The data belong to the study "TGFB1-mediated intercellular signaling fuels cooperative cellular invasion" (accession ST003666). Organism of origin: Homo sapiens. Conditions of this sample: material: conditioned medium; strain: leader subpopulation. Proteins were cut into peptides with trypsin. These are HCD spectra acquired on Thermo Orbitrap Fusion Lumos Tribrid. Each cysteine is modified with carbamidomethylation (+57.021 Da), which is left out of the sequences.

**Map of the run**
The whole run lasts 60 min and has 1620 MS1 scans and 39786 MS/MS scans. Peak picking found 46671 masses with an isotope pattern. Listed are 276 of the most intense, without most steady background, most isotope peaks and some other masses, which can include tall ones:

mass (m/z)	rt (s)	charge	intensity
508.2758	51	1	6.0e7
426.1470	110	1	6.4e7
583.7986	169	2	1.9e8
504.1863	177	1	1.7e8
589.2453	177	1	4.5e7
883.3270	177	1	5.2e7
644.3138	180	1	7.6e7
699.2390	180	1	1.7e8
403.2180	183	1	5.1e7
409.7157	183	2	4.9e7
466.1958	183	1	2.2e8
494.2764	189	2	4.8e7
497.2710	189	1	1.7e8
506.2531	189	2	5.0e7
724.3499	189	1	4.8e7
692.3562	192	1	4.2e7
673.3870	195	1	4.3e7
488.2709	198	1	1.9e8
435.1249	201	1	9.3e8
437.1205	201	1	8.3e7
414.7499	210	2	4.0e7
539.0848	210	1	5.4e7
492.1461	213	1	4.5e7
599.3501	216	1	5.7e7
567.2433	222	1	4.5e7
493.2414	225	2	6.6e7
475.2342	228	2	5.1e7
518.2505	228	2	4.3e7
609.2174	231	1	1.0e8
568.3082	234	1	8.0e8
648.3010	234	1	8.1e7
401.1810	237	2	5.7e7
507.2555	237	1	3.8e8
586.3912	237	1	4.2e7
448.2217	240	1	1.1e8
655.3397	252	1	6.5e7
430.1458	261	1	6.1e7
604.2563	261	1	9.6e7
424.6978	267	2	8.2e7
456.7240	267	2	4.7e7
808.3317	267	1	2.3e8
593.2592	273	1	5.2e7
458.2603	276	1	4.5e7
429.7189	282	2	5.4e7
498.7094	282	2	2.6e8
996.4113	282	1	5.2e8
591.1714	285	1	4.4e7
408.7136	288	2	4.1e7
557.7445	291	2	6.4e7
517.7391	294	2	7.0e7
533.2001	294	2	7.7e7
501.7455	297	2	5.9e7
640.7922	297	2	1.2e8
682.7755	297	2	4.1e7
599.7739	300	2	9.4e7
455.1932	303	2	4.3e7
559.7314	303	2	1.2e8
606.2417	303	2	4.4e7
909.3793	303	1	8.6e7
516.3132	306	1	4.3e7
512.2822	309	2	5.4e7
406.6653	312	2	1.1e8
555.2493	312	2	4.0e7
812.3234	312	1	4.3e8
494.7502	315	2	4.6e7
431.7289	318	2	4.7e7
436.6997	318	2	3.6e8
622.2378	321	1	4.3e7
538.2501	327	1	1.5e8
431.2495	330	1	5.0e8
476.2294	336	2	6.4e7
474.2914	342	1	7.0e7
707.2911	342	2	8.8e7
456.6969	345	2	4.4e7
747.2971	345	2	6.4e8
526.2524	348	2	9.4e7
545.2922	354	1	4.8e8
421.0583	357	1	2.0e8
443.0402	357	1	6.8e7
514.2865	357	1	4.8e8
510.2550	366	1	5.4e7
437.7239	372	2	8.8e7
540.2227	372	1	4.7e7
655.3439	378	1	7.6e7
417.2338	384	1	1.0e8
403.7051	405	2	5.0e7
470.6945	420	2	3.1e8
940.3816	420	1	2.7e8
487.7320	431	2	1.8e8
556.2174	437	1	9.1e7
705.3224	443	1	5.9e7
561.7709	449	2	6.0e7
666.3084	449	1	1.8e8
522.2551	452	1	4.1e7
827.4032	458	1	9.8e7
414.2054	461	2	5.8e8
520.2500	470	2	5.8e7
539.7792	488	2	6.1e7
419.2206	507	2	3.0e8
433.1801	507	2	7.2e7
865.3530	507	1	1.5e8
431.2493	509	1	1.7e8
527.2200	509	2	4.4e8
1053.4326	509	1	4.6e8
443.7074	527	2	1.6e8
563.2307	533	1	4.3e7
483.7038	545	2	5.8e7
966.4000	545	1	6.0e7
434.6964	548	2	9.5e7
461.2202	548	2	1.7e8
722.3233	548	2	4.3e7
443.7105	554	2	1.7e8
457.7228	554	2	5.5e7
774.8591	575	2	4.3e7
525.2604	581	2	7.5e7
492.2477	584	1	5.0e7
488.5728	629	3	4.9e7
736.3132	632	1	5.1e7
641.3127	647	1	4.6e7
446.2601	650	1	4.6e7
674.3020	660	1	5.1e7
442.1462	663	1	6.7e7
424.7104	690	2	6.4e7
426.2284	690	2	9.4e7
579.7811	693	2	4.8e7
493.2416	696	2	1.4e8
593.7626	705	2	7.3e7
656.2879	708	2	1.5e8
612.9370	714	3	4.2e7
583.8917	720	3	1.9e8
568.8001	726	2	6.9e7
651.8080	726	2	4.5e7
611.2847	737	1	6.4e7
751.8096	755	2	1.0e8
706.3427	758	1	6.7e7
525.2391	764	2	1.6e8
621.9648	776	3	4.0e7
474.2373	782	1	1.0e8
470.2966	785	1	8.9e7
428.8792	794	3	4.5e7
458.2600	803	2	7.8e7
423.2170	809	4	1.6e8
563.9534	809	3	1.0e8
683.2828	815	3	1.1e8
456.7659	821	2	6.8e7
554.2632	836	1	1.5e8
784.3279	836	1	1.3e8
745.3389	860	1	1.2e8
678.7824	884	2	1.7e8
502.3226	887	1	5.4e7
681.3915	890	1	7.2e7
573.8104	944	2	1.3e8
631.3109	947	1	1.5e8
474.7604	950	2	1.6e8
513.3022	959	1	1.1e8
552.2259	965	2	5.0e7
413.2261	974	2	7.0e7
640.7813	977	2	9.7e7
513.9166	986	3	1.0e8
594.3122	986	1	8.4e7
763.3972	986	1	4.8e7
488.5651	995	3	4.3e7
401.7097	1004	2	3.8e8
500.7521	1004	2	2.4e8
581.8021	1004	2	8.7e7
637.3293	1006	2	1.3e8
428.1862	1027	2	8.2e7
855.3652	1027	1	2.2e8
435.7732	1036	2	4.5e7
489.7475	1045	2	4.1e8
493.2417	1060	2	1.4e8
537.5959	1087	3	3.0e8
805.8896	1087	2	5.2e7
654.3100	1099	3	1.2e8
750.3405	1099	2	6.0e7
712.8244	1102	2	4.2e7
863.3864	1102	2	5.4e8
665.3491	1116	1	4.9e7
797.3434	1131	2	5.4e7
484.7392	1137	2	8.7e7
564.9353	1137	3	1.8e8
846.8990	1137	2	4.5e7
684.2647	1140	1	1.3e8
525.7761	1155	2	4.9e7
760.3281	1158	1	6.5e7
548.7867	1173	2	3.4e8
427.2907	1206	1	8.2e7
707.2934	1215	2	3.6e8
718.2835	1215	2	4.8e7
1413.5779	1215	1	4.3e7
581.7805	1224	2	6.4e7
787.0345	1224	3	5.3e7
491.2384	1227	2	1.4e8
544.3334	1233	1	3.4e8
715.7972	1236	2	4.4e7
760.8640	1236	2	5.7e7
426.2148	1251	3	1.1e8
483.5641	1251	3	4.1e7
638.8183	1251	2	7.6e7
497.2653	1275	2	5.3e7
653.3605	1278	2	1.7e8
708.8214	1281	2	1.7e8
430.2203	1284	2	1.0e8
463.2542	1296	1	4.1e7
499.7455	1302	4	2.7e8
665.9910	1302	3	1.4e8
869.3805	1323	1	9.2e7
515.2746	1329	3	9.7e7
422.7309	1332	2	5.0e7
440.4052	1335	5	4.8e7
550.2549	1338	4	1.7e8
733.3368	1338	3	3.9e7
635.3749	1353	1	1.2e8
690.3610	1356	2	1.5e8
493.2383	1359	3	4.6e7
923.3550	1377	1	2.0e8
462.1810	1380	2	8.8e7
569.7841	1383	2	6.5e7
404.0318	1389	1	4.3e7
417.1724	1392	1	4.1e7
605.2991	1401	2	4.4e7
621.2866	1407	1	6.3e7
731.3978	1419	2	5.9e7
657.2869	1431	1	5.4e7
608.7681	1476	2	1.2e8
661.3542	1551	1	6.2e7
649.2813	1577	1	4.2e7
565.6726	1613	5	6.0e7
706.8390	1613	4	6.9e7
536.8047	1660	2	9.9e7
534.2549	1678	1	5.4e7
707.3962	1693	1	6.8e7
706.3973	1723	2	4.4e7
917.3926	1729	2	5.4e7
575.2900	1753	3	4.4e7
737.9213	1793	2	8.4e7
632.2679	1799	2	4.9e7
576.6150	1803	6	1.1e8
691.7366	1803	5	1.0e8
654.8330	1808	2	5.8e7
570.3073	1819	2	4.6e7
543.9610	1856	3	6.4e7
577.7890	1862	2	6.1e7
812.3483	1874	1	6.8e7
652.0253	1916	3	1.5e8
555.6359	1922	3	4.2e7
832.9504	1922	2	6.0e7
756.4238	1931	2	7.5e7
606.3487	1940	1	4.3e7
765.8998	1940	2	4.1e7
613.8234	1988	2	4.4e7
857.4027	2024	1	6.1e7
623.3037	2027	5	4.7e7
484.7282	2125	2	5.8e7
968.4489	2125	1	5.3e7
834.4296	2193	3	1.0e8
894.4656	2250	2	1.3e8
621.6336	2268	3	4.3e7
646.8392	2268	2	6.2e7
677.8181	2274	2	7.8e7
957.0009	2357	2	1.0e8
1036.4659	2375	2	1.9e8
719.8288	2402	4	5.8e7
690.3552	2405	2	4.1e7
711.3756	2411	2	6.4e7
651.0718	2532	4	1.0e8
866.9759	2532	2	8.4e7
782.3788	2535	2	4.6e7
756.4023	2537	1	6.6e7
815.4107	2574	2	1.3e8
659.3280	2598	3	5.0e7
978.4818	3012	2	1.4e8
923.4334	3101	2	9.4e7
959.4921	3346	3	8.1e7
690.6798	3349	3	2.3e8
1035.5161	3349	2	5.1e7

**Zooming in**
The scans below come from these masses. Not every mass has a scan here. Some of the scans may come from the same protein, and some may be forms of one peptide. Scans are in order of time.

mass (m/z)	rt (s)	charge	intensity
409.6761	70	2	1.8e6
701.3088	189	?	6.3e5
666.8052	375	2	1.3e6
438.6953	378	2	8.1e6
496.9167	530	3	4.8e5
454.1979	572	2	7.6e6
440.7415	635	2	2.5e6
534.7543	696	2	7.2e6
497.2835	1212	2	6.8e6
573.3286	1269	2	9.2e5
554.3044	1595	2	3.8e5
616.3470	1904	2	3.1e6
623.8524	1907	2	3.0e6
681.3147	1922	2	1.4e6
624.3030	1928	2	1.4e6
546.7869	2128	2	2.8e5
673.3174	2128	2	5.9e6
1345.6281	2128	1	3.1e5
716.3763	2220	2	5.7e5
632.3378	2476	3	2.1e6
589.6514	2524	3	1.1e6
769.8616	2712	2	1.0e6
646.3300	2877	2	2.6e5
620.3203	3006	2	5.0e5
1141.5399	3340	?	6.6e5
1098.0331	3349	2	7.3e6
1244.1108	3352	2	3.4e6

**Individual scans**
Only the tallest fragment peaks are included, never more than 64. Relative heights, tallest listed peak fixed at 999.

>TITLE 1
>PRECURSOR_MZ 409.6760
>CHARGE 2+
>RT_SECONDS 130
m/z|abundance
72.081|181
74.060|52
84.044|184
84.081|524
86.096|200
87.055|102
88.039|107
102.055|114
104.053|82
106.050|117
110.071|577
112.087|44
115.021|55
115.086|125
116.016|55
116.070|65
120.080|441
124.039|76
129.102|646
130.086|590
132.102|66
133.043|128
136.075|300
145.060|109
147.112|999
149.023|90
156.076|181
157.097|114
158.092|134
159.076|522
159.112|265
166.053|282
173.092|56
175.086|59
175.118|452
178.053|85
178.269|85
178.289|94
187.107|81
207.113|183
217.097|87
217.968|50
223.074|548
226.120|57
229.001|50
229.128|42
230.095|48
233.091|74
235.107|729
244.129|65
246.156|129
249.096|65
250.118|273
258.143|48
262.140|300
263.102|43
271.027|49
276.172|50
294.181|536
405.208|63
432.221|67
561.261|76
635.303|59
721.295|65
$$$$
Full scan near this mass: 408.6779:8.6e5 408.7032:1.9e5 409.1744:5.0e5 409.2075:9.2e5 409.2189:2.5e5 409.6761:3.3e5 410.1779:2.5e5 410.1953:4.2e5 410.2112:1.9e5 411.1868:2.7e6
Peak identities: y1 = 175.118 | y2 = 246.156 | y4 = 432.221 | y5 = 561.261 | y6 = 721.295 | y1-NH3 = 158.092 | y2-NH3 = 229.128 | a2 = 230.095 | E-H2O immonium = 84.044 | E immonium = 102.055 | R-NH3 immonium = 112.087 | C(cam) immonium = 133.043
Putative peptide: PCEGEAR (leaning)

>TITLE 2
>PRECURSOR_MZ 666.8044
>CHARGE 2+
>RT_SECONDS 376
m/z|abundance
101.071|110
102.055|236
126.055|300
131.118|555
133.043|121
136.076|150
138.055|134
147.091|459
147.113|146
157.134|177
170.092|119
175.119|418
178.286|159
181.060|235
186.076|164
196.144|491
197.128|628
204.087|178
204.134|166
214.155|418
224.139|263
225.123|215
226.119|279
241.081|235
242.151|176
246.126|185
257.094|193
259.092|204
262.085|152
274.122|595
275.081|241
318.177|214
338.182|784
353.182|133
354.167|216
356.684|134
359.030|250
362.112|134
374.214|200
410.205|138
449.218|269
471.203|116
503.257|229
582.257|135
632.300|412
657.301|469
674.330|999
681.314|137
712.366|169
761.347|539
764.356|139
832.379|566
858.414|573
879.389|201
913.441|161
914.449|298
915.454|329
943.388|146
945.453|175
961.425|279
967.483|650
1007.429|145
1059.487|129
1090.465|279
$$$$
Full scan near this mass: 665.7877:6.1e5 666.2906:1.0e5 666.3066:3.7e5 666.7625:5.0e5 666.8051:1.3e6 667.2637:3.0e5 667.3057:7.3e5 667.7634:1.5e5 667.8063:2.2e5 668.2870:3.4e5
Peak identities: y1 = 147.113 | y2 = 204.134 | y3 = 318.177 | y4 = 449.218 | y6 = 674.330 | y8 = 858.414 | y9 = 945.453 | y10 = 1059.487 | b2 = 274.122 | y6-NH3 = 657.301 | a2 = 246.126 | internal CNS = 362.112 | internal PSPQ = 410.205 | internal PQMN = 471.203 | Q immonium = 101.071 | C(cam) immonium = 133.043
Putative peptide: LCNSPSPQMNGK (confident)
Probable co-eluting peptide: QLEEAEEEAQR, 2+, precursor 666.31. Ions: y1 = 175.119 | b2 = 242.151 | y3 = 374.214 | y4 = 503.257 | y5 = 632.300 | y6 = 761.347 | y7 = 832.379 | y8 = 961.425 | y9 = 1090.465

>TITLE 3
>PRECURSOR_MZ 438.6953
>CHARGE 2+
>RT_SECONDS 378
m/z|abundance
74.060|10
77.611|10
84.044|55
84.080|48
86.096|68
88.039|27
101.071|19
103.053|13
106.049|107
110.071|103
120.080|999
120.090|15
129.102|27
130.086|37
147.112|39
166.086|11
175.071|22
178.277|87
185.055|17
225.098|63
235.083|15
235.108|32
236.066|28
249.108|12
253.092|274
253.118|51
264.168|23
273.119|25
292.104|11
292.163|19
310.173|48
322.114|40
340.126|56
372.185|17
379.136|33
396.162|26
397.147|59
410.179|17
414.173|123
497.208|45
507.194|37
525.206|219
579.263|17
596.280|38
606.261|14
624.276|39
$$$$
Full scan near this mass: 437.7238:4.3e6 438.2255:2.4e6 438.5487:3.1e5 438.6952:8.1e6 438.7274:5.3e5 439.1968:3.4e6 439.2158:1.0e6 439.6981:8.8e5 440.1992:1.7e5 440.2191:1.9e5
Peak identities: y1 = 106.049 | y2 = 253.118 | b2 = 253.092 | b3 = 340.126 | b4 = 397.147 | b5 = 525.206 | b6 = 624.276 | y2-H2O = 235.108 | b2-H2O = 235.083 | b3-H2O = 322.114 | b4-H2O = 379.136 | b5-H2O = 507.194 | b6-H2O = 606.261 | a1 = 88.039 | a2 = 225.098 | a5 = 497.208 | a6 = 596.280 | internal SGQ = 273.119 | internal SGQV = 372.185 | internal HSGQ = 410.179 | Q-NH3 immonium = 84.044 | Q immonium = 101.071 | H immonium = 110.071 | F immonium = 120.080
Putative peptide: DHSGQVFS (confident)

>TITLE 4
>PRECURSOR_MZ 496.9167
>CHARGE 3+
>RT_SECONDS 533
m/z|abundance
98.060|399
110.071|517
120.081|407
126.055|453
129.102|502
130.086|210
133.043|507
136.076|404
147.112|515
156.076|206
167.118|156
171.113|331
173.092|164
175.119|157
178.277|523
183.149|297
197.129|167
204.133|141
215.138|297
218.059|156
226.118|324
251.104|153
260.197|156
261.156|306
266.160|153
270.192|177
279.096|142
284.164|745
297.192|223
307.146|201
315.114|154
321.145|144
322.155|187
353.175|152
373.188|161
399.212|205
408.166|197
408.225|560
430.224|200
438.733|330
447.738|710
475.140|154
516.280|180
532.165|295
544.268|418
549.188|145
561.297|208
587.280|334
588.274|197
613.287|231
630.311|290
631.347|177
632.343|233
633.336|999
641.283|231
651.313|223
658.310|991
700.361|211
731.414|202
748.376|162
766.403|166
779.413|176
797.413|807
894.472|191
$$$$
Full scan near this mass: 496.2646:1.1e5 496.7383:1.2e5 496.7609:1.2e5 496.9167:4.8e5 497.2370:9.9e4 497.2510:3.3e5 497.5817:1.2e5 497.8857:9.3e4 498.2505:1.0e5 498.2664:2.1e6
Peak identities: y1 = 147.112 | y2 = 204.133 | y3 = 261.156 | y4 = 408.225 | y6 = 633.336 | b2 = 270.192 | b3 = 430.224 | b4 = 544.268 | b5 = 658.310 | y1-H2O = 129.102 | y1-NH3 = 130.086 | b5-NH3 = 641.283 | b5-NH3 2+ = 321.145 | a5 = 630.311 | internal PQF = 373.188 | F immonium = 120.081 | C(cam) immonium = 133.043
Putative peptide: RLCNNPTPQFGGK (confident)

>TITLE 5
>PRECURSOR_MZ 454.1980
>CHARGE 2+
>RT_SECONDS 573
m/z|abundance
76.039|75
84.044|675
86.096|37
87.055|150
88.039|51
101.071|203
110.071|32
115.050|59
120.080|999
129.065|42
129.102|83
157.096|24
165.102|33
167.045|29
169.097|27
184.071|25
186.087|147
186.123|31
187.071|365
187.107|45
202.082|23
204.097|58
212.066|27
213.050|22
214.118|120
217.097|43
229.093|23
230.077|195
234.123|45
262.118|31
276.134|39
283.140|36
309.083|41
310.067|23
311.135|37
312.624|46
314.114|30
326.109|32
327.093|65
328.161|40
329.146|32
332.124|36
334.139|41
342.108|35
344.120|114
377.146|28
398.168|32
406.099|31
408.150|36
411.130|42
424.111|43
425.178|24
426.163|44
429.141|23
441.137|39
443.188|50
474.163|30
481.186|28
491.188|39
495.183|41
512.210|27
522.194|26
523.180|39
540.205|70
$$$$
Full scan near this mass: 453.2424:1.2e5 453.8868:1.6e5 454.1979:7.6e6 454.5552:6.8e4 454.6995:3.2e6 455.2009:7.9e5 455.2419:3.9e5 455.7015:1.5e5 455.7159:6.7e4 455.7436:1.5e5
Peak identities: y1 = 76.039 | y2 = 204.097 | b2 = 115.050 | b3 = 214.118 | b4 = 328.161 | b5 = 443.188 | y2-H2O = 186.087 | y2-NH3 = 187.071 | y3-NH3 = 334.139 | b4-NH3 = 311.135 | b5-H2O = 425.178 | b5-NH3 = 426.163 | b6-NH3 = 540.205 | a2 = 87.055 | a3 = 186.123 | internal GV-CO = 129.102 | internal GV = 157.096 | internal ND-CO = 202.082 | internal ND = 230.077 | internal NF-CO = 234.123 | internal NF = 262.118 | internal FQ = 276.134 | internal VND = 329.146 | internal NDN = 344.120 | internal DNF = 377.146 | internal NDNF = 491.188 | Q-NH3 immonium = 84.044 | D immonium = 88.039 | Q immonium = 101.071 | F immonium = 120.080
Putative peptide: GGVNDNFQG (confident)

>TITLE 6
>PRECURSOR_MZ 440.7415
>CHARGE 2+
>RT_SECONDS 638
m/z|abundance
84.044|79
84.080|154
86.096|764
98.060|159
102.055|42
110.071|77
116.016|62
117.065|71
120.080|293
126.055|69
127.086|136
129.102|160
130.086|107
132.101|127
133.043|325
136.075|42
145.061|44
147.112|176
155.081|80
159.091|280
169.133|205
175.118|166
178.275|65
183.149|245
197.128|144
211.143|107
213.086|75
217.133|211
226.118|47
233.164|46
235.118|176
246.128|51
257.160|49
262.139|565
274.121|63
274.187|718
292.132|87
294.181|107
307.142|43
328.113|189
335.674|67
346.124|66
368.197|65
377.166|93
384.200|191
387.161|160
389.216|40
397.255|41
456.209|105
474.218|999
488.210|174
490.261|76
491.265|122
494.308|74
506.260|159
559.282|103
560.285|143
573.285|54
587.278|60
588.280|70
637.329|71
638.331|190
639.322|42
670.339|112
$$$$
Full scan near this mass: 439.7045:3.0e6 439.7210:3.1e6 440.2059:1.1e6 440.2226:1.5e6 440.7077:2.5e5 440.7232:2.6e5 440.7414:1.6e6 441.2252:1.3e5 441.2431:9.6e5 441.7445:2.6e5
Peak identities: y1 = 147.112 | y2 = 262.139 | y3 = 377.166 | y4 = 474.218 | y5 = 573.285 | y6 = 670.339 | y6 2+ = 335.674 | y7 2+ = 384.200 | b2 = 211.143 | y1-H2O = 129.102 | y1-NH3 = 130.086 | y4-H2O = 456.209 | a2 = 183.149 | internal PPV = 294.181 | internal PDD = 328.113 | internal PPVPD = 506.260 | K-NH3 immonium = 84.080 | L/I immonium = 86.096
Putative peptide: IPPVPDDK (confident)

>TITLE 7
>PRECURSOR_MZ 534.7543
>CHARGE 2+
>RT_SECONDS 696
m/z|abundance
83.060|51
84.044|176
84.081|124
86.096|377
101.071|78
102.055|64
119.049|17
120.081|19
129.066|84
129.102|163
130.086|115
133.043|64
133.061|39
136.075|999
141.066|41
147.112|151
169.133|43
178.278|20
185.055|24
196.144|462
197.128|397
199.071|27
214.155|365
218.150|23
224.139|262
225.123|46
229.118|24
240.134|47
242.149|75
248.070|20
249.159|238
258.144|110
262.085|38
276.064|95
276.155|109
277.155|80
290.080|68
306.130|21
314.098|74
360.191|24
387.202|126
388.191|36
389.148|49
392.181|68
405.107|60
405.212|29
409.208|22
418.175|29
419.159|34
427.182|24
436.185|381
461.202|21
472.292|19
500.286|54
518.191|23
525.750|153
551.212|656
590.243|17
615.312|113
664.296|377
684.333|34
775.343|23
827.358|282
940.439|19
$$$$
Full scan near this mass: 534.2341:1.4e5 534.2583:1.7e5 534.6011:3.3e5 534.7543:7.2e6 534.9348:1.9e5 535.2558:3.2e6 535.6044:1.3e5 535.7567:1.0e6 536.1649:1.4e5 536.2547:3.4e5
Peak identities: y1 = 147.112 | y2 = 276.155 | y3 = 436.185 | y4 = 551.212 | y5 = 664.296 | y6 = 827.358 | y7 = 940.439 | b2 = 242.149 | b3 = 405.212 | y1-H2O = 129.102 | y1-NH3 = 130.086 | y2-H2O = 258.144 | y3-H2O = 418.175 | y3-NH3 = 419.159 | b2-H2O = 224.139 | b2-NH3 = 225.123 | b3-H2O = 387.202 | b4-H2O = 500.286 | b5-H2O = 615.312 | b6-H2O = 775.343 | a1 = 101.071 | a2 = 214.155 | precursor-H2O 2+ = 525.750 | internal ID = 229.118 | internal DC-CO = 248.070 | internal LY-CO = 249.159 | internal CE-CO = 262.085 | internal DC = 276.064 | internal LY = 277.155 | internal CE = 290.080 | internal IDC = 389.148 | internal YID = 392.181 | internal DCE = 405.107 | internal IDCE = 518.191 | E-H2O immonium = 84.044 | K-NH3 immonium = 84.081 | L/I immonium = 86.096 | E immonium = 102.055 | C(cam) immonium = 133.043 | Y immonium = 136.075
Putative peptide: QLYIDCEK (confident)

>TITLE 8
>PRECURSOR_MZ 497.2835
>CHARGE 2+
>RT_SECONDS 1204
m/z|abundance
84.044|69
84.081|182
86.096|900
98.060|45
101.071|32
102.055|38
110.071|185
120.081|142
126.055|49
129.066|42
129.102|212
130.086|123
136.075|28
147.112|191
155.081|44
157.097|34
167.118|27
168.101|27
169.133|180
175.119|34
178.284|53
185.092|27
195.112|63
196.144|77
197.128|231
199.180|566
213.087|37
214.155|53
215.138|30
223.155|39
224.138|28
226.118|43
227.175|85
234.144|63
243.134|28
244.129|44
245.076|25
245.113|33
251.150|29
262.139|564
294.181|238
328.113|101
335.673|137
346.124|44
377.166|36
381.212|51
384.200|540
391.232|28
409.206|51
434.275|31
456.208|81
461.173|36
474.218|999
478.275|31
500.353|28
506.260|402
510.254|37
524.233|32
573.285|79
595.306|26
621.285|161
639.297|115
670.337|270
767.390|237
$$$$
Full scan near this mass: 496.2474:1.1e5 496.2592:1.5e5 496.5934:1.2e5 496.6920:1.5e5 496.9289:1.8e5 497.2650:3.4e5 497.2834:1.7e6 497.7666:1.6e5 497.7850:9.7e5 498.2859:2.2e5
Relative to scan 6, the neutral mass is about 113.08 Da heavier. Recurring here: scan 6's y1, y2, y3, y4, y5, y6, y6 2+ and y7 2+.
Peak identities: y1 = 147.112 | y2 = 262.139 | y3 = 377.166 | y4 = 474.218 | y5 = 573.285 | y6 = 670.337 | y6 2+ = 335.673 | y7 = 767.390 | y7 2+ = 384.200 | b2 = 227.175 | y1-H2O = 129.102 | y1-NH3 = 130.086 | y2-H2O = 244.129 | y2-NH3 = 245.113 | y4-H2O = 456.208 | a2 = 199.180 | internal PP-CO = 167.118 | internal PV-CO = 169.133 | internal PD-CO = 185.092 | internal PP = 195.112 | internal PV = 197.128 | internal PD = 213.087 | internal PPV = 294.181 | internal PDD = 328.113 | internal PPVP = 391.232 | internal PVPD = 409.206 | internal PPVPD = 506.260 | internal PVPDD = 524.233 | internal PPVPDD = 621.285 | K-NH3 immonium = 84.081 | L/I immonium = 86.096
Putative peptide: LIPPVPDDK (confident)

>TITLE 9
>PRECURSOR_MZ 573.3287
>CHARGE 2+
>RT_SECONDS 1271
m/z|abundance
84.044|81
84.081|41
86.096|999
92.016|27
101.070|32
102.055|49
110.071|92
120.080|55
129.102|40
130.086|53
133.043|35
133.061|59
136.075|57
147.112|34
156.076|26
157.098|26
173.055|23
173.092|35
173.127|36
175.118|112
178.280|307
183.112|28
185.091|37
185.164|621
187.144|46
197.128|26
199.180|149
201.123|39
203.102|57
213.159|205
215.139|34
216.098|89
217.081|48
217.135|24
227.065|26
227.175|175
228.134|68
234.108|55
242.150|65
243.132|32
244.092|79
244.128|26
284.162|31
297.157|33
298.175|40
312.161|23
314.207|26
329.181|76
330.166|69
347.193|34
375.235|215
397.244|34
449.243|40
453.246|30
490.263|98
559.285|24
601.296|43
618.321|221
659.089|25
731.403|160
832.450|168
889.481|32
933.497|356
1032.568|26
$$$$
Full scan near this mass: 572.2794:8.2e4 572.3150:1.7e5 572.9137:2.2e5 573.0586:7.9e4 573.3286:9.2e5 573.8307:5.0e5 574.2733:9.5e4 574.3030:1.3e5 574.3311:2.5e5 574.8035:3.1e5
Peak identities: y1 = 175.118 | y3 = 375.235 | y4 = 490.263 | y5 = 618.321 | y6 = 731.403 | y7 = 832.450 | y8 = 933.497 | y9 = 1032.568 | b2 = 213.159 | b3 = 314.207 | y5-NH3 = 601.296 | b4-H2O = 397.244 | a2 = 185.164 | internal VT-CO = 173.127 | internal VT-H2O = 183.112 | internal TT-H2O = 185.091 | internal TL-CO = 187.144 | internal TL-H2O = 197.128 | internal VT = 201.123 | internal TT = 203.102 | internal TL = 215.139 | internal QD-CO = 216.098 | internal LQ = 242.150 | internal QD = 244.092 | Q-NH3 immonium = 84.044 | L/I immonium = 86.096 | Q immonium = 101.070
Putative peptide: IVTTLQDSIR (confident)

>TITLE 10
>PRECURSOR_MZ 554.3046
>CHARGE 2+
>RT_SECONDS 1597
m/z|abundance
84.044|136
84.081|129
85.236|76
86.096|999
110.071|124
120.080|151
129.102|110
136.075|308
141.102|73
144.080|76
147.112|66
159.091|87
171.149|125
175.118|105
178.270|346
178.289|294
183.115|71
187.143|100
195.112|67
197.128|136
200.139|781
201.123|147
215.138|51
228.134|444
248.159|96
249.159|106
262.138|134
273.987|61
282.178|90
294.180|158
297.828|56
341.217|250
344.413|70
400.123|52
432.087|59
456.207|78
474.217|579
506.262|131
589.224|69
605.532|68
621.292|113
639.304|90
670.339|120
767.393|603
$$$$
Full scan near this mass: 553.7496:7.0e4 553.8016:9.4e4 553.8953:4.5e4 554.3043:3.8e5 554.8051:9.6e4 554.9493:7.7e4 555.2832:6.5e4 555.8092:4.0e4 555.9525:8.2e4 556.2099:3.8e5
Relative to scan 8, the neutral mass is about 114.04 Da heavier. Recurring here: scan 8's y1, y2, y4, y6 and y7. Shifted by that mass: that scan's b2 to 341.217 (b3 here).
Peak identities: y1 = 147.112 | y2 = 262.138 | y4 = 474.217 | y6 = 670.339 | y7 = 767.393 | b2 = 228.134 | b3 = 341.217 | y1-H2O = 129.102 | y4-H2O = 456.207 | a2 = 200.139 | internal PP = 195.112 | internal PV = 197.128 | internal PPV = 294.180 | internal PPVPD = 506.262 | K-NH3 immonium = 84.081 | L/I immonium = 86.096
Putative peptide: NLIPPVPDDK (confident)

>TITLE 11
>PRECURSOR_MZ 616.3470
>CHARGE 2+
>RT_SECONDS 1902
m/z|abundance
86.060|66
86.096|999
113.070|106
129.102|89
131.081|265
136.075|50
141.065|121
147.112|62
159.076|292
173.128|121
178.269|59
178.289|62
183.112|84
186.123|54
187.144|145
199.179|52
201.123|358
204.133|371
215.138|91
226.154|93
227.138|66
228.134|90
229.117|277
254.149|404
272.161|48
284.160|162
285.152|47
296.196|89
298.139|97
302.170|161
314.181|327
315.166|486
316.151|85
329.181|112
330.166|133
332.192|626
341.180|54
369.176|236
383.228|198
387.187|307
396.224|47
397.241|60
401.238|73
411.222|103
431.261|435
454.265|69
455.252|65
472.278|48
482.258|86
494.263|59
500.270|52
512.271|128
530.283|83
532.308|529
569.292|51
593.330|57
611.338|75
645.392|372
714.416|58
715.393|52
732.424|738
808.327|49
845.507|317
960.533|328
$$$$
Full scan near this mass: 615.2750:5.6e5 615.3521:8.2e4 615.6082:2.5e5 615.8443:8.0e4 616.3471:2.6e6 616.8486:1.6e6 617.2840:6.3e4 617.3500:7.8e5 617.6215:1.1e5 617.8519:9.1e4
Peak identities: y1 = 147.112 | y2 = 204.133 | y3 = 332.192 | y4 = 431.261 | y5 = 532.308 | y6 = 645.392 | y7 = 732.424 | y8 = 845.507 | y9 = 960.533 | b2 = 159.076 | b3 = 272.161 | b4 = 387.187 | b5 = 500.270 | y1-H2O = 129.102 | y2-H2O = 186.123 | y3-H2O = 314.181 | y3-NH3 = 315.166 | y7-H2O = 714.416 | y7-NH3 = 715.393 | b2-H2O = 141.065 | b3-H2O = 254.149 | b4-H2O = 369.176 | b5-H2O = 482.258 | b6-H2O = 569.292 | a2 = 131.081 | a5 = 472.278 | internal LS-CO = 173.128 | internal LS-H2O = 183.112 | internal TL-CO = 187.144 | internal LS = 201.123 | internal TL = 215.138 | internal VQ = 228.134 | internal LD = 229.117 | internal SLT-H2O = 284.160 | internal DLS-H2O = 298.139 | internal SLT = 302.170 | internal DLS = 316.151 | internal TVQ = 329.181 | internal TLD = 330.166 | internal SLTV = 401.238 | L/I immonium = 86.096
Putative peptide: GTLDLSLTVQGK (confident)

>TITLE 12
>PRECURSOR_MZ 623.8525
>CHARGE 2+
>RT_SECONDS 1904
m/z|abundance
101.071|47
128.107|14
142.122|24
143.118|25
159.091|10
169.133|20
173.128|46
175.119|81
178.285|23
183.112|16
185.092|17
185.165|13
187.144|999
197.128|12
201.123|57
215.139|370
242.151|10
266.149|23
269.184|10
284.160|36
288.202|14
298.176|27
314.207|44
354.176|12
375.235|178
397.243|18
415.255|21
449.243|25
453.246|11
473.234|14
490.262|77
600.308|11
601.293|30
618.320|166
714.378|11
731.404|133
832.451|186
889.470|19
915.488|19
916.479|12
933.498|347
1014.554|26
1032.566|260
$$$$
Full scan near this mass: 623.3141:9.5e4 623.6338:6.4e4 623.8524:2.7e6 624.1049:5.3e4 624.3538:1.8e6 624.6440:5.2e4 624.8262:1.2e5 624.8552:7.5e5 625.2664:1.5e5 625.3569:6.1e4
Against scan 9, this peptide measures about 101.05 Da heavier. Shared peaks include scan 9's y1, y3, y4, y5, y6, y7, y8 and y9. Shifted by that mass: that scan's b2 to 314.207 (b3 here), b3 to 415.255 (b4 here).
Peak identities: y1 = 175.119 | y2 = 288.202 | y3 = 375.235 | y4 = 490.262 | y5 = 618.320 | y6 = 731.404 | y7 = 832.451 | y8 = 933.498 | y9 = 1032.566 | b2 = 215.139 | b3 = 314.207 | b4 = 415.255 | y4-NH3 = 473.234 | y5-H2O = 600.308 | y5-NH3 = 601.293 | y6-NH3 = 714.378 | y8-H2O = 915.488 | y8-NH3 = 916.479 | y9-H2O = 1014.554 | b2-H2O = 197.128 | b4-H2O = 397.243 | a2 = 187.144 | internal VT-CO = 173.128 | internal VT-H2O = 183.112 | internal VT = 201.123 | internal LQ = 242.151 | Q immonium = 101.071
Putative peptide: TIVTTLQDSIR (confident)

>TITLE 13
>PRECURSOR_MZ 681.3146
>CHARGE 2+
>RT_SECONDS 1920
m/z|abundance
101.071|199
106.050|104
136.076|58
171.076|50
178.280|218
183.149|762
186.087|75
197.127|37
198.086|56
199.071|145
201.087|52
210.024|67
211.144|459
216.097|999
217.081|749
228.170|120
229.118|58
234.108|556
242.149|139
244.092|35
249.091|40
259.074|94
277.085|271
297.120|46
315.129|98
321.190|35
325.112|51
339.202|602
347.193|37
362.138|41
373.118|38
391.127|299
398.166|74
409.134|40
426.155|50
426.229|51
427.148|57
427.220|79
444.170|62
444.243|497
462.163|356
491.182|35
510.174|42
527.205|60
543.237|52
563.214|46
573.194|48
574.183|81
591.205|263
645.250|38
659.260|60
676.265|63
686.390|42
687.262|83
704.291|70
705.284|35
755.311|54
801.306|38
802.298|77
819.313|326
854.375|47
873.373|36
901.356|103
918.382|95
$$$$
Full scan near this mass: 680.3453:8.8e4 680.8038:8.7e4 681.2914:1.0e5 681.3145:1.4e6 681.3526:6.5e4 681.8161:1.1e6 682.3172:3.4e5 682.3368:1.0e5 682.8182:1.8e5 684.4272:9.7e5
Peak identities: y1 = 106.050 | y2 = 234.108 | y3 = 347.193 | y4 = 444.243 | b2 = 277.085 | b3 = 391.127 | b4 = 462.163 | b5 = 591.205 | b6 = 704.291 | b7 = 819.313 | b8 = 918.382 | y2-H2O = 216.097 | y2-NH3 = 217.081 | y4-H2O = 426.229 | y4-NH3 = 427.220 | b2-H2O = 259.074 | b3-H2O = 373.118 | b4-CH4SO = 398.166 | b5-CH4SO = 527.205 | b5-H2O = 573.194 | b5-NH3 = 574.183 | b6-NH3 = 687.262 | b7-H2O = 801.306 | b8-NH3 = 901.356 | a2 = 249.091 | a5 = 563.214 | internal PI-CO = 183.149 | internal NA = 186.087 | internal VP = 197.127 | internal AE = 201.087 | internal PI = 211.144 | internal LD = 229.118 | internal IQ = 242.149 | internal EN = 244.092 | internal ENA-H2O = 297.120 | internal ENA = 315.129 | internal PIQ = 339.202 | internal ENAE = 444.170 | Q immonium = 101.071
Putative peptide: M[Oxidation]ENAELDVPIQS (confident)

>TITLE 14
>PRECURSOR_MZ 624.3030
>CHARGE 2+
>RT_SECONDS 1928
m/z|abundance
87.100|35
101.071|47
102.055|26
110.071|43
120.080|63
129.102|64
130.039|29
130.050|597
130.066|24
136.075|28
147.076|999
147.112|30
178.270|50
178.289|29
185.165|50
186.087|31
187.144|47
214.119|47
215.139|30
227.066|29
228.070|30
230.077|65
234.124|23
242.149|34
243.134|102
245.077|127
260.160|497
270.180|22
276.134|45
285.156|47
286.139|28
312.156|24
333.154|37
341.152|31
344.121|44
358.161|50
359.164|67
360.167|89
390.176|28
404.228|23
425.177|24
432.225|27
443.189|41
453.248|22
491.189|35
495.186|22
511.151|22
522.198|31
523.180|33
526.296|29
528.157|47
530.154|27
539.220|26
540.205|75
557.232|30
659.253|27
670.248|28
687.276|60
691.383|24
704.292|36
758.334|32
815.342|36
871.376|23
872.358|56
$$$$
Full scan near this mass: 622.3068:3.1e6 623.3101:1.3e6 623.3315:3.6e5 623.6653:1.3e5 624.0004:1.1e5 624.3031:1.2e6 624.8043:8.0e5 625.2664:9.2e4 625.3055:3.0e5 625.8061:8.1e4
Peak identities: y1 = 147.076 | y2 = 260.160 | y6 = 691.383 | b3 = 214.119 | b5 = 443.189 | b6 = 557.232 | b7 = 704.292 | y1-NH3 = 130.050 | y2-H2O = 242.149 | y2-NH3 = 243.134 | b5-H2O = 425.177 | b6-H2O = 539.220 | b6-NH3 = 540.205 | b7-NH3 = 687.276 | b9-H2O = 871.376 | b9-NH3 = 872.358 | internal QG = 186.087 | internal ND = 230.077 | internal GVL = 270.180 | internal FQ = 276.134 | internal QGV = 285.156 | internal FQG = 333.154 | internal NDN = 344.121 | internal NFQ = 390.176 | internal FQGV = 432.225 | internal NDNF = 491.189 | Q immonium = 101.071 | F immonium = 120.080
Putative peptide: GGVNDNFQGVLQ (confident)

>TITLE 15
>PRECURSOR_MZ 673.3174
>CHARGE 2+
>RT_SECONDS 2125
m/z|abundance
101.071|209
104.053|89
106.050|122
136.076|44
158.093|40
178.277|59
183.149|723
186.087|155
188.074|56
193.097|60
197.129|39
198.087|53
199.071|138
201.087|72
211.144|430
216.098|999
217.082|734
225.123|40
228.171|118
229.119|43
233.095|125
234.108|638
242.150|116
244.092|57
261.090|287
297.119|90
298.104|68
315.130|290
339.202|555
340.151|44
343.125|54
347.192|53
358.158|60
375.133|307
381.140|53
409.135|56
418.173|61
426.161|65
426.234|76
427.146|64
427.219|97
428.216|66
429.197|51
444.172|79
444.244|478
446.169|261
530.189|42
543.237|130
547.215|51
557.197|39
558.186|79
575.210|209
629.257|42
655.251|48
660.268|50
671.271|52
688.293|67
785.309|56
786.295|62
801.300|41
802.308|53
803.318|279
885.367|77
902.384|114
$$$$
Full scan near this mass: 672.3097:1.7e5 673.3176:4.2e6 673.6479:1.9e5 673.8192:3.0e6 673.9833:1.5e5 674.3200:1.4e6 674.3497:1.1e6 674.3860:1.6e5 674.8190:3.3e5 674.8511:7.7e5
Relative to scan 13, this peptide measures about 15.99 Da lighter. Shared peaks include that scan's y1, y2, y3 and y4. Moved by the same mass: scan 13's b2 to 261.090, b3 to 375.133, b4 to 446.169, b5 to 575.210, b6 to 688.293.
Peak identities: y1 = 106.050 | y2 = 234.108 | y3 = 347.192 | y4 = 444.244 | b2 = 261.090 | b3 = 375.133 | b4 = 446.169 | b5 = 575.210 | b6 = 688.293 | b7 = 803.318 | b8 = 902.384 | y2-H2O = 216.098 | y2-NH3 = 217.082 | y4-H2O = 426.234 | y4-NH3 = 427.219 | b5-H2O = 557.197 | b5-NH3 = 558.186 | b6-NH3 = 671.271 | b7-H2O = 785.309 | b7-NH3 = 786.295 | b8-NH3 = 885.367 | a2 = 233.095 | a4 = 418.173 | a5 = 547.215 | internal NA-CO = 158.093 | internal PI-CO = 183.149 | internal NA = 186.087 | internal VP = 197.129 | internal AE = 201.087 | internal PI = 211.144 | internal LD = 229.119 | internal IQ = 242.150 | internal EN = 244.092 | internal ENA-H2O = 297.119 | internal ENA = 315.130 | internal PIQ = 339.202 | internal ELD-H2O = 340.151 | internal ELD = 358.158 | internal NAEL = 428.216 | internal AELD = 429.197 | internal ENAE = 444.172 | Q immonium = 101.071 | M immonium = 104.053
Putative peptide: MENAELDVPIQS (confident)

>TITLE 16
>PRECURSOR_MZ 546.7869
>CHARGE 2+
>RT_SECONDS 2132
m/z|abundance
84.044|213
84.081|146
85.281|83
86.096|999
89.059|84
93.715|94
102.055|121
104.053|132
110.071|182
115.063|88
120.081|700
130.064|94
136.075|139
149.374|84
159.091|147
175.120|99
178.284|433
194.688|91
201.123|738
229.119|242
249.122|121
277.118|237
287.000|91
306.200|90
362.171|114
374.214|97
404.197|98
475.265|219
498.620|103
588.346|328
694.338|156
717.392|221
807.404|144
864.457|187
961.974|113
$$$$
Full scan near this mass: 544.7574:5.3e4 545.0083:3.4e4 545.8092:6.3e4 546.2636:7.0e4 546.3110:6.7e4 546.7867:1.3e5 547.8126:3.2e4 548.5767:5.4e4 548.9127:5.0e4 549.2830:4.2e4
Peak identities: y1 = 175.120 | y4 = 374.214 | y5 = 475.265 | y6 = 588.346 | y7 = 717.392 | y8 = 864.457 | b2 = 229.119 | a2 = 201.123 | internal FE-CO = 249.122 | internal FE = 277.118 | E-H2O immonium = 84.044 | L/I immonium = 86.096 | E immonium = 102.055 | F immonium = 120.081
Putative peptide: DIFELTGAAR (confident)

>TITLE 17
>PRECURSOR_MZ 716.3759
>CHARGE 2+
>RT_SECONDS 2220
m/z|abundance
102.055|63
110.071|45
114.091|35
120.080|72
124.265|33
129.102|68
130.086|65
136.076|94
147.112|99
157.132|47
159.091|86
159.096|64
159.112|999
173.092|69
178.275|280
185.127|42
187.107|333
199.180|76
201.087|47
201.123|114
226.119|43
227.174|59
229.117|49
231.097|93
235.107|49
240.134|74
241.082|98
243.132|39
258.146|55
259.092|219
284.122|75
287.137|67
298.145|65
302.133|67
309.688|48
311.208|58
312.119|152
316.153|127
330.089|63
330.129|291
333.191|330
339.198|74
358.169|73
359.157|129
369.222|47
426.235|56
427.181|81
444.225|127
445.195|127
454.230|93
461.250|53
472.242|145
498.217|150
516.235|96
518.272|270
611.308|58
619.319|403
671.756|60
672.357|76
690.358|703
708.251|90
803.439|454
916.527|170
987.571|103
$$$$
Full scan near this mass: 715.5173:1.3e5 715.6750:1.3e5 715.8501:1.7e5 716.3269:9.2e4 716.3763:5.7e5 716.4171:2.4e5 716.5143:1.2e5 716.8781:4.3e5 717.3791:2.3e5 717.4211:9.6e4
Peak identities: y1 = 147.112 | y2 = 333.191 | y3 = 461.250 | y4 = 518.272 | y5 = 619.319 | y6 = 690.358 | y7 = 803.439 | y8 = 916.527 | y9 = 987.571 | b2 = 187.107 | b3 = 316.153 | b4 = 445.195 | b5 = 516.235 | y1-H2O = 129.102 | y1-NH3 = 130.086 | y3-NH3 = 444.225 | y6-H2O = 672.357 | b3-H2O = 298.145 | b4-H2O = 427.181 | b5-H2O = 498.217 | b6-H2O = 611.308 | a2 = 159.112 | internal AL-CO = 157.132 | internal AT = 173.092 | internal AL = 185.127 | internal LL-CO = 199.180 | internal EA = 201.087 | internal VE-CO = 201.123 | internal LL = 227.174 | internal VE = 229.117 | internal EE-CO = 231.097 | internal EE-H2O = 241.082 | internal EE = 259.092 | internal TGQ = 287.137 | internal EEA-H2O = 312.119 | internal EEA = 330.129 | E immonium = 102.055 | W immonium = 159.091
Putative peptide: SVEEALLATGQWK (confident)

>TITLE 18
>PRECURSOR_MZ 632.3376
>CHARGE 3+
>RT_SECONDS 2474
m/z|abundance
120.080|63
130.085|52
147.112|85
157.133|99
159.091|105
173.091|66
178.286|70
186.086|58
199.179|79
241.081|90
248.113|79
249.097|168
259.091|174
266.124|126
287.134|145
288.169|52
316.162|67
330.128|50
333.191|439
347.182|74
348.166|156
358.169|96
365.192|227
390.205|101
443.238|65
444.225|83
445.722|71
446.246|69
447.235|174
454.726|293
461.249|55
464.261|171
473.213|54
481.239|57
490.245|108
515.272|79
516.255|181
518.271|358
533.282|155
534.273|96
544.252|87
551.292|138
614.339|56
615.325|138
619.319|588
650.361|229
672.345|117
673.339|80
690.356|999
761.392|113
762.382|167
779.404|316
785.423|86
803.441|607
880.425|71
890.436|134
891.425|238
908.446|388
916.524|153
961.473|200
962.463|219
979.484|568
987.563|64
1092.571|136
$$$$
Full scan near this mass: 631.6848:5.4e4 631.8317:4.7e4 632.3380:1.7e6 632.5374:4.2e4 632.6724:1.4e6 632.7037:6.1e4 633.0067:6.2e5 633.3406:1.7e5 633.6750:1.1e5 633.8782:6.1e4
Relative to scan 17, this peptide measures about 463.25 Da heavier. The peaks in common include that scan's y2, y3, y4, y5, y6, y7, y8 and y9. Moved by the same mass: that scan's b2 to 650.361 (b6 here), b3 to 779.404 (b7 here), b4 to 908.446 (b8 here), b5 to 979.484 (b9 here).
Peak identities: y1 = 147.112 | y2 = 333.191 | y3 = 461.249 | y4 = 518.271 | y5 = 619.319 | y6 = 690.356 | y7 = 803.441 | y8 = 916.524 | y9 = 987.563 | b2 = 266.124 | b3 = 365.192 | b4 = 464.261 | b5 = 551.292 | b6 = 650.361 | b7 = 779.404 | b7 2+ = 390.205 | b8 = 908.446 | b8 2+ = 454.726 | b9 = 979.484 | b9 2+ = 490.245 | b10 = 1092.571 | y1-NH3 = 130.085 | y2-NH3 = 316.162 | y3-H2O = 443.238 | y3-NH3 = 444.225 | y6-H2O = 672.345 | y7-H2O = 785.423 | b2-H2O = 248.113 | b2-NH3 = 249.097 | b3-H2O = 347.182 | b3-NH3 = 348.166 | b4-H2O = 446.246 | b4-NH3 = 447.235 | b5-H2O = 533.282 | b7-H2O = 761.392 | b7-NH3 = 762.382 | b8-H2O = 890.436 | b8-NH3 = 891.425 | b8-H2O 2+ = 445.722 | b9-H2O = 961.473 | b9-NH3 = 962.463 | b9-H2O 2+ = 481.239 | internal AT = 173.091 | internal GQ = 186.086 | internal EE-H2O = 241.081 | internal EE = 259.091 | internal TGQ = 287.134 | internal EEA = 330.128 | internal ATGQ = 358.169 | internal TGQW = 473.213 | W immonium = 159.091
Putative peptide: QHVVSVEEALLATGQWK (confident)

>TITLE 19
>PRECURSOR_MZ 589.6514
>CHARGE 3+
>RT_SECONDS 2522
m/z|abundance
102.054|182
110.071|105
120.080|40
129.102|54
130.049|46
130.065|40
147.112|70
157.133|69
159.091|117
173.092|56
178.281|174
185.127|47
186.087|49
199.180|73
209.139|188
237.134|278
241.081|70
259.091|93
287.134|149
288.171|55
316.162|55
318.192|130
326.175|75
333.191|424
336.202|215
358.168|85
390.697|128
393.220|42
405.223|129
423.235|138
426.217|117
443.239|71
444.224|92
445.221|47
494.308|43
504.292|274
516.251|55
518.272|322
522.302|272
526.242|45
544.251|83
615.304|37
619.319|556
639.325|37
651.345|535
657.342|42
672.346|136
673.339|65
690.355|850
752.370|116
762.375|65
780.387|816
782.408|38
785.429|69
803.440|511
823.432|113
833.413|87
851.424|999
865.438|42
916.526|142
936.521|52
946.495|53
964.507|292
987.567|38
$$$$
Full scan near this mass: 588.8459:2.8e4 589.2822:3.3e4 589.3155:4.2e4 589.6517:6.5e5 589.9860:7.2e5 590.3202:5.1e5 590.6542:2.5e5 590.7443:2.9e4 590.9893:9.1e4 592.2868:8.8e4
Against scan 18, this peptide measures about 128.06 Da lighter. Recurring here: that scan's y1, y2, y4, y5, y6, y7, y8 and y9. Moved by the same mass: that scan's b3 to 237.134 (b2 here), b4 to 336.202 (b3 here), b5 to 423.235 (b4 here), b6 to 522.302 (b5 here), b7 to 651.345 (b6 here).
Peak identities: y1 = 147.112 | y2 = 333.191 | y4 = 518.272 | y5 = 619.319 | y6 = 690.355 | y7 = 803.440 | y8 = 916.526 | y9 = 987.567 | b2 = 237.134 | b3 = 336.202 | b4 = 423.235 | b5 = 522.302 | b6 = 651.345 | b6 2+ = 326.175 | b7 = 780.387 | b7 2+ = 390.697 | b8 = 851.424 | b8 2+ = 426.217 | b9 = 964.507 | y1-H2O = 129.102 | y2-NH3 = 316.162 | y3-H2O = 443.239 | y3-NH3 = 444.224 | y6-H2O = 672.346 | y7-H2O = 785.429 | y7-H2O 2+ = 393.220 | b3-H2O = 318.192 | b4-H2O = 405.223 | b5-H2O = 504.292 | b7-H2O = 762.375 | b8-H2O = 833.413 | b9-H2O = 946.495 | a2 = 209.139 | a5 = 494.308 | a8 = 823.432 | internal AL-CO = 157.133 | internal AT = 173.092 | internal AL = 185.127 | internal GQ = 186.087 | internal EE-H2O = 241.081 | internal EE = 259.091 | internal TGQ = 287.134 | E immonium = 102.054 | H immonium = 110.071 | W immonium = 159.091
Putative peptide: HVVSVEEALLATGQWK (confident)

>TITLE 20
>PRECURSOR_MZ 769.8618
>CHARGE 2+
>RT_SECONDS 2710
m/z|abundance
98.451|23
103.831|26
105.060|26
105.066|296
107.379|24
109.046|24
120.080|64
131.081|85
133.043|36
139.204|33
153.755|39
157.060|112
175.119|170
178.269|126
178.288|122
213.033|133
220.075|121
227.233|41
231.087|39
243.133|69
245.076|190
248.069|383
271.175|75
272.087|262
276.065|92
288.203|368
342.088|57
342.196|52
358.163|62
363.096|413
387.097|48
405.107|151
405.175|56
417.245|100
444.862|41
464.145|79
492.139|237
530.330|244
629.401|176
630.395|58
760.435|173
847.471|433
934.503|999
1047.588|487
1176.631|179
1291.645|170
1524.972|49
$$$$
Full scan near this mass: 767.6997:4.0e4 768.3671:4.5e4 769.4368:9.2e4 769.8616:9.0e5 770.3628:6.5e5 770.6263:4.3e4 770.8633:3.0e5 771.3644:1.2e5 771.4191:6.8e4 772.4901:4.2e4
Peak identities: y1 = 175.119 | y2 = 288.203 | y3 = 417.245 | y4 = 530.330 | y5 = 629.401 | y6 = 760.435 | y7 = 847.471 | y8 = 934.503 | y9 = 1047.588 | y10 = 1176.631 | y11 = 1291.645 | b2 = 248.069 | b3 = 363.096 | b4 = 492.139 | y2-NH3 = 271.175 | a2 = 220.075 | a4 = 464.145 | internal EL = 243.133 | internal DE = 245.076 | internal CD = 276.065 | internal DEL = 358.163 | internal CDE-H2O = 387.097 | internal CDE = 405.107 | C(cam) immonium = 133.043
Putative peptide: SCDELSSMVLELR (confident)

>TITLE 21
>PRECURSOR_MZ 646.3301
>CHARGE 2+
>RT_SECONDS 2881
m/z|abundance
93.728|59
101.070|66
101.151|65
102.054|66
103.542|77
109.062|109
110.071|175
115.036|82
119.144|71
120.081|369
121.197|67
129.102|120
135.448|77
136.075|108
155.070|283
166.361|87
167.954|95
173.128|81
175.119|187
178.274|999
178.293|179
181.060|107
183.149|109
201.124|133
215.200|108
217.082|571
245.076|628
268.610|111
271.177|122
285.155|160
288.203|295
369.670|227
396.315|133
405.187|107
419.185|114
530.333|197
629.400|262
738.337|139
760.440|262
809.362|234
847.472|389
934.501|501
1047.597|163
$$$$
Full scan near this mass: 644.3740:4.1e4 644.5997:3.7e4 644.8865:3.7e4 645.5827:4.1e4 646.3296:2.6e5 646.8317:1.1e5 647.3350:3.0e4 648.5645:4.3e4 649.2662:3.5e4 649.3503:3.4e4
Relative to scan 20, the neutral mass is about 247.06 Da lighter. Shared peaks include scan 20's y1, y2, y4, y5, y6, y7, y8 and y9. Shifted by that mass: that scan's b4 to 245.076 (b2 here).
Peak identities: y1 = 175.119 | y2 = 288.203 | y4 = 530.333 | y5 = 629.400 | y6 = 760.440 | y7 = 847.472 | y8 = 934.501 | y9 = 1047.597 | b2 = 245.076 | y2-NH3 = 271.177 | a2 = 217.082 | internal LS-CO = 173.128 | internal LS = 201.124 | E immonium = 102.054
Putative peptide: DELSSMVLELR (confident)

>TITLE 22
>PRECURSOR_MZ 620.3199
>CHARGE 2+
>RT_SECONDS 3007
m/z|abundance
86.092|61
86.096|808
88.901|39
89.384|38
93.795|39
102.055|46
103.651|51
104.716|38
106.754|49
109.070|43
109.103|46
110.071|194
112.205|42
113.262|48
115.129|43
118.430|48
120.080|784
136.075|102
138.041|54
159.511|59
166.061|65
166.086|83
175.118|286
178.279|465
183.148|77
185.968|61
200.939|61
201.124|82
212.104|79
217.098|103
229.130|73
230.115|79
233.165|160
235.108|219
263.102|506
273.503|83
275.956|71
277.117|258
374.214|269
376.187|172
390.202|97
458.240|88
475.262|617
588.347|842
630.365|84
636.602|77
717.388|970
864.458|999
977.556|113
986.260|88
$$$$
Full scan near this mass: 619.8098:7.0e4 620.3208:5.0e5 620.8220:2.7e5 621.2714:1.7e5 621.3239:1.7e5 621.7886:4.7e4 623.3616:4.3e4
Relative to scan 16, this peptide measures about 147.07 Da heavier. The peaks in common include scan 16's y1, y4, y5, y6, y7 and y8. Shifted by that mass: that scan's b2 to 376.187 (b3 here).
Peak identities: y1 = 175.118 | y4 = 374.214 | y5 = 475.262 | y6 = 588.347 | y7 = 717.388 | y8 = 864.458 | b2 = 263.102 | b3 = 376.187 | y2-NH3 = 229.130 | y5-NH3 = 458.240 | a2 = 235.108 | internal TGA-H2O = 212.104 | internal TGA = 230.115 | internal FE = 277.117 | internal IFE = 390.202 | L/I immonium = 86.096 | E immonium = 102.055 | F immonium = 120.080
Putative peptide: FDIFELTGAAR (confident)

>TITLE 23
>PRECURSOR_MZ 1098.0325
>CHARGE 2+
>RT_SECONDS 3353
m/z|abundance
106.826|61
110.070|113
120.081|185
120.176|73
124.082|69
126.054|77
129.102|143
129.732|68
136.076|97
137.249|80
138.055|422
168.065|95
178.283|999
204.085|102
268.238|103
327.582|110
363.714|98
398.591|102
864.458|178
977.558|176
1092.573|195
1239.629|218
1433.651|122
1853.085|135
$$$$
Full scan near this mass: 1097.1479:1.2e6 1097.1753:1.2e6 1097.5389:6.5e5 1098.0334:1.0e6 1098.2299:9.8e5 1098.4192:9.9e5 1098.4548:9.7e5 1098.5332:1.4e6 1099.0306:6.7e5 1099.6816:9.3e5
Peak identities: y8 = 864.458 | y9 = 977.558 | y10 = 1092.573 | y11 = 1239.629 | F immonium = 120.081
Putative peptide: IPESGGDNSVFDIFELTGAAR (tentative)

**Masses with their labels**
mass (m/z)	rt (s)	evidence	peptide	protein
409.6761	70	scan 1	PCEGEAR (uncertain)	THBS1, if the peptide is right
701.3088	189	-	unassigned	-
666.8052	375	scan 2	LCNSPSPQMNGK	THBS1
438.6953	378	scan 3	DHSGQVFS	THBS1
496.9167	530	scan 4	RLCNNPTPQFGGK	THBS1
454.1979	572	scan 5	GGVNDNFQG	THBS1
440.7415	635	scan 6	IPPVPDDK	THBS1
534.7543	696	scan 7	QLYIDCEK	THBS1
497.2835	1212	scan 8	LIPPVPDDK	THBS1
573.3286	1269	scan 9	IVTTLQDSIR	THBS1
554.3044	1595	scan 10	NLIPPVPDDK	THBS1
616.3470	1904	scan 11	GTLDLSLTVQGK	THBS1
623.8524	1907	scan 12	TIVTTLQDSIR	THBS1
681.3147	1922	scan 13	M[Oxidation]ENAELDVPIQS	THBS1
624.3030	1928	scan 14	GGVNDNFQGVLQ	THBS1
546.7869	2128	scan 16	DIFELTGAAR	THBS1
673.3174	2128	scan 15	MENAELDVPIQS	THBS1
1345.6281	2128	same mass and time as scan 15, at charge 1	MENAELDVPIQS	THBS1
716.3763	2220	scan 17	SVEEALLATGQWK	THBS1
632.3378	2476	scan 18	QHVVSVEEALLATGQWK	THBS1
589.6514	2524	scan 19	HVVSVEEALLATGQWK	THBS1
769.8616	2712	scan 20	SCDELSSMVLELR	THBS1
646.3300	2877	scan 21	DELSSMVLELR	THBS1
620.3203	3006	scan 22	FDIFELTGAAR	THBS1
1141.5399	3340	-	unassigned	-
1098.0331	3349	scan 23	IPESGGDNSVFDIFELTGAAR (uncertain)	THBS1, if the peptide is right
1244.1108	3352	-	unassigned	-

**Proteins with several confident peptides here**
- Scans 2, 3, 4, 5, 6, 7, 8, 9, 10, 11, 12, 13, 14, 15, 16, 17, 18, 19, 20, 21 and 22: 20 peptides of Thrombospondin-1 (THBS1, P07996). These scans cover residues 31-41, 65-74, 111-118, 126-154, 166-185, 202-213, 273-285, 289-299, 461-472 and 517-529 of its 1170 residues. Scans 1 and 23 may belong here too.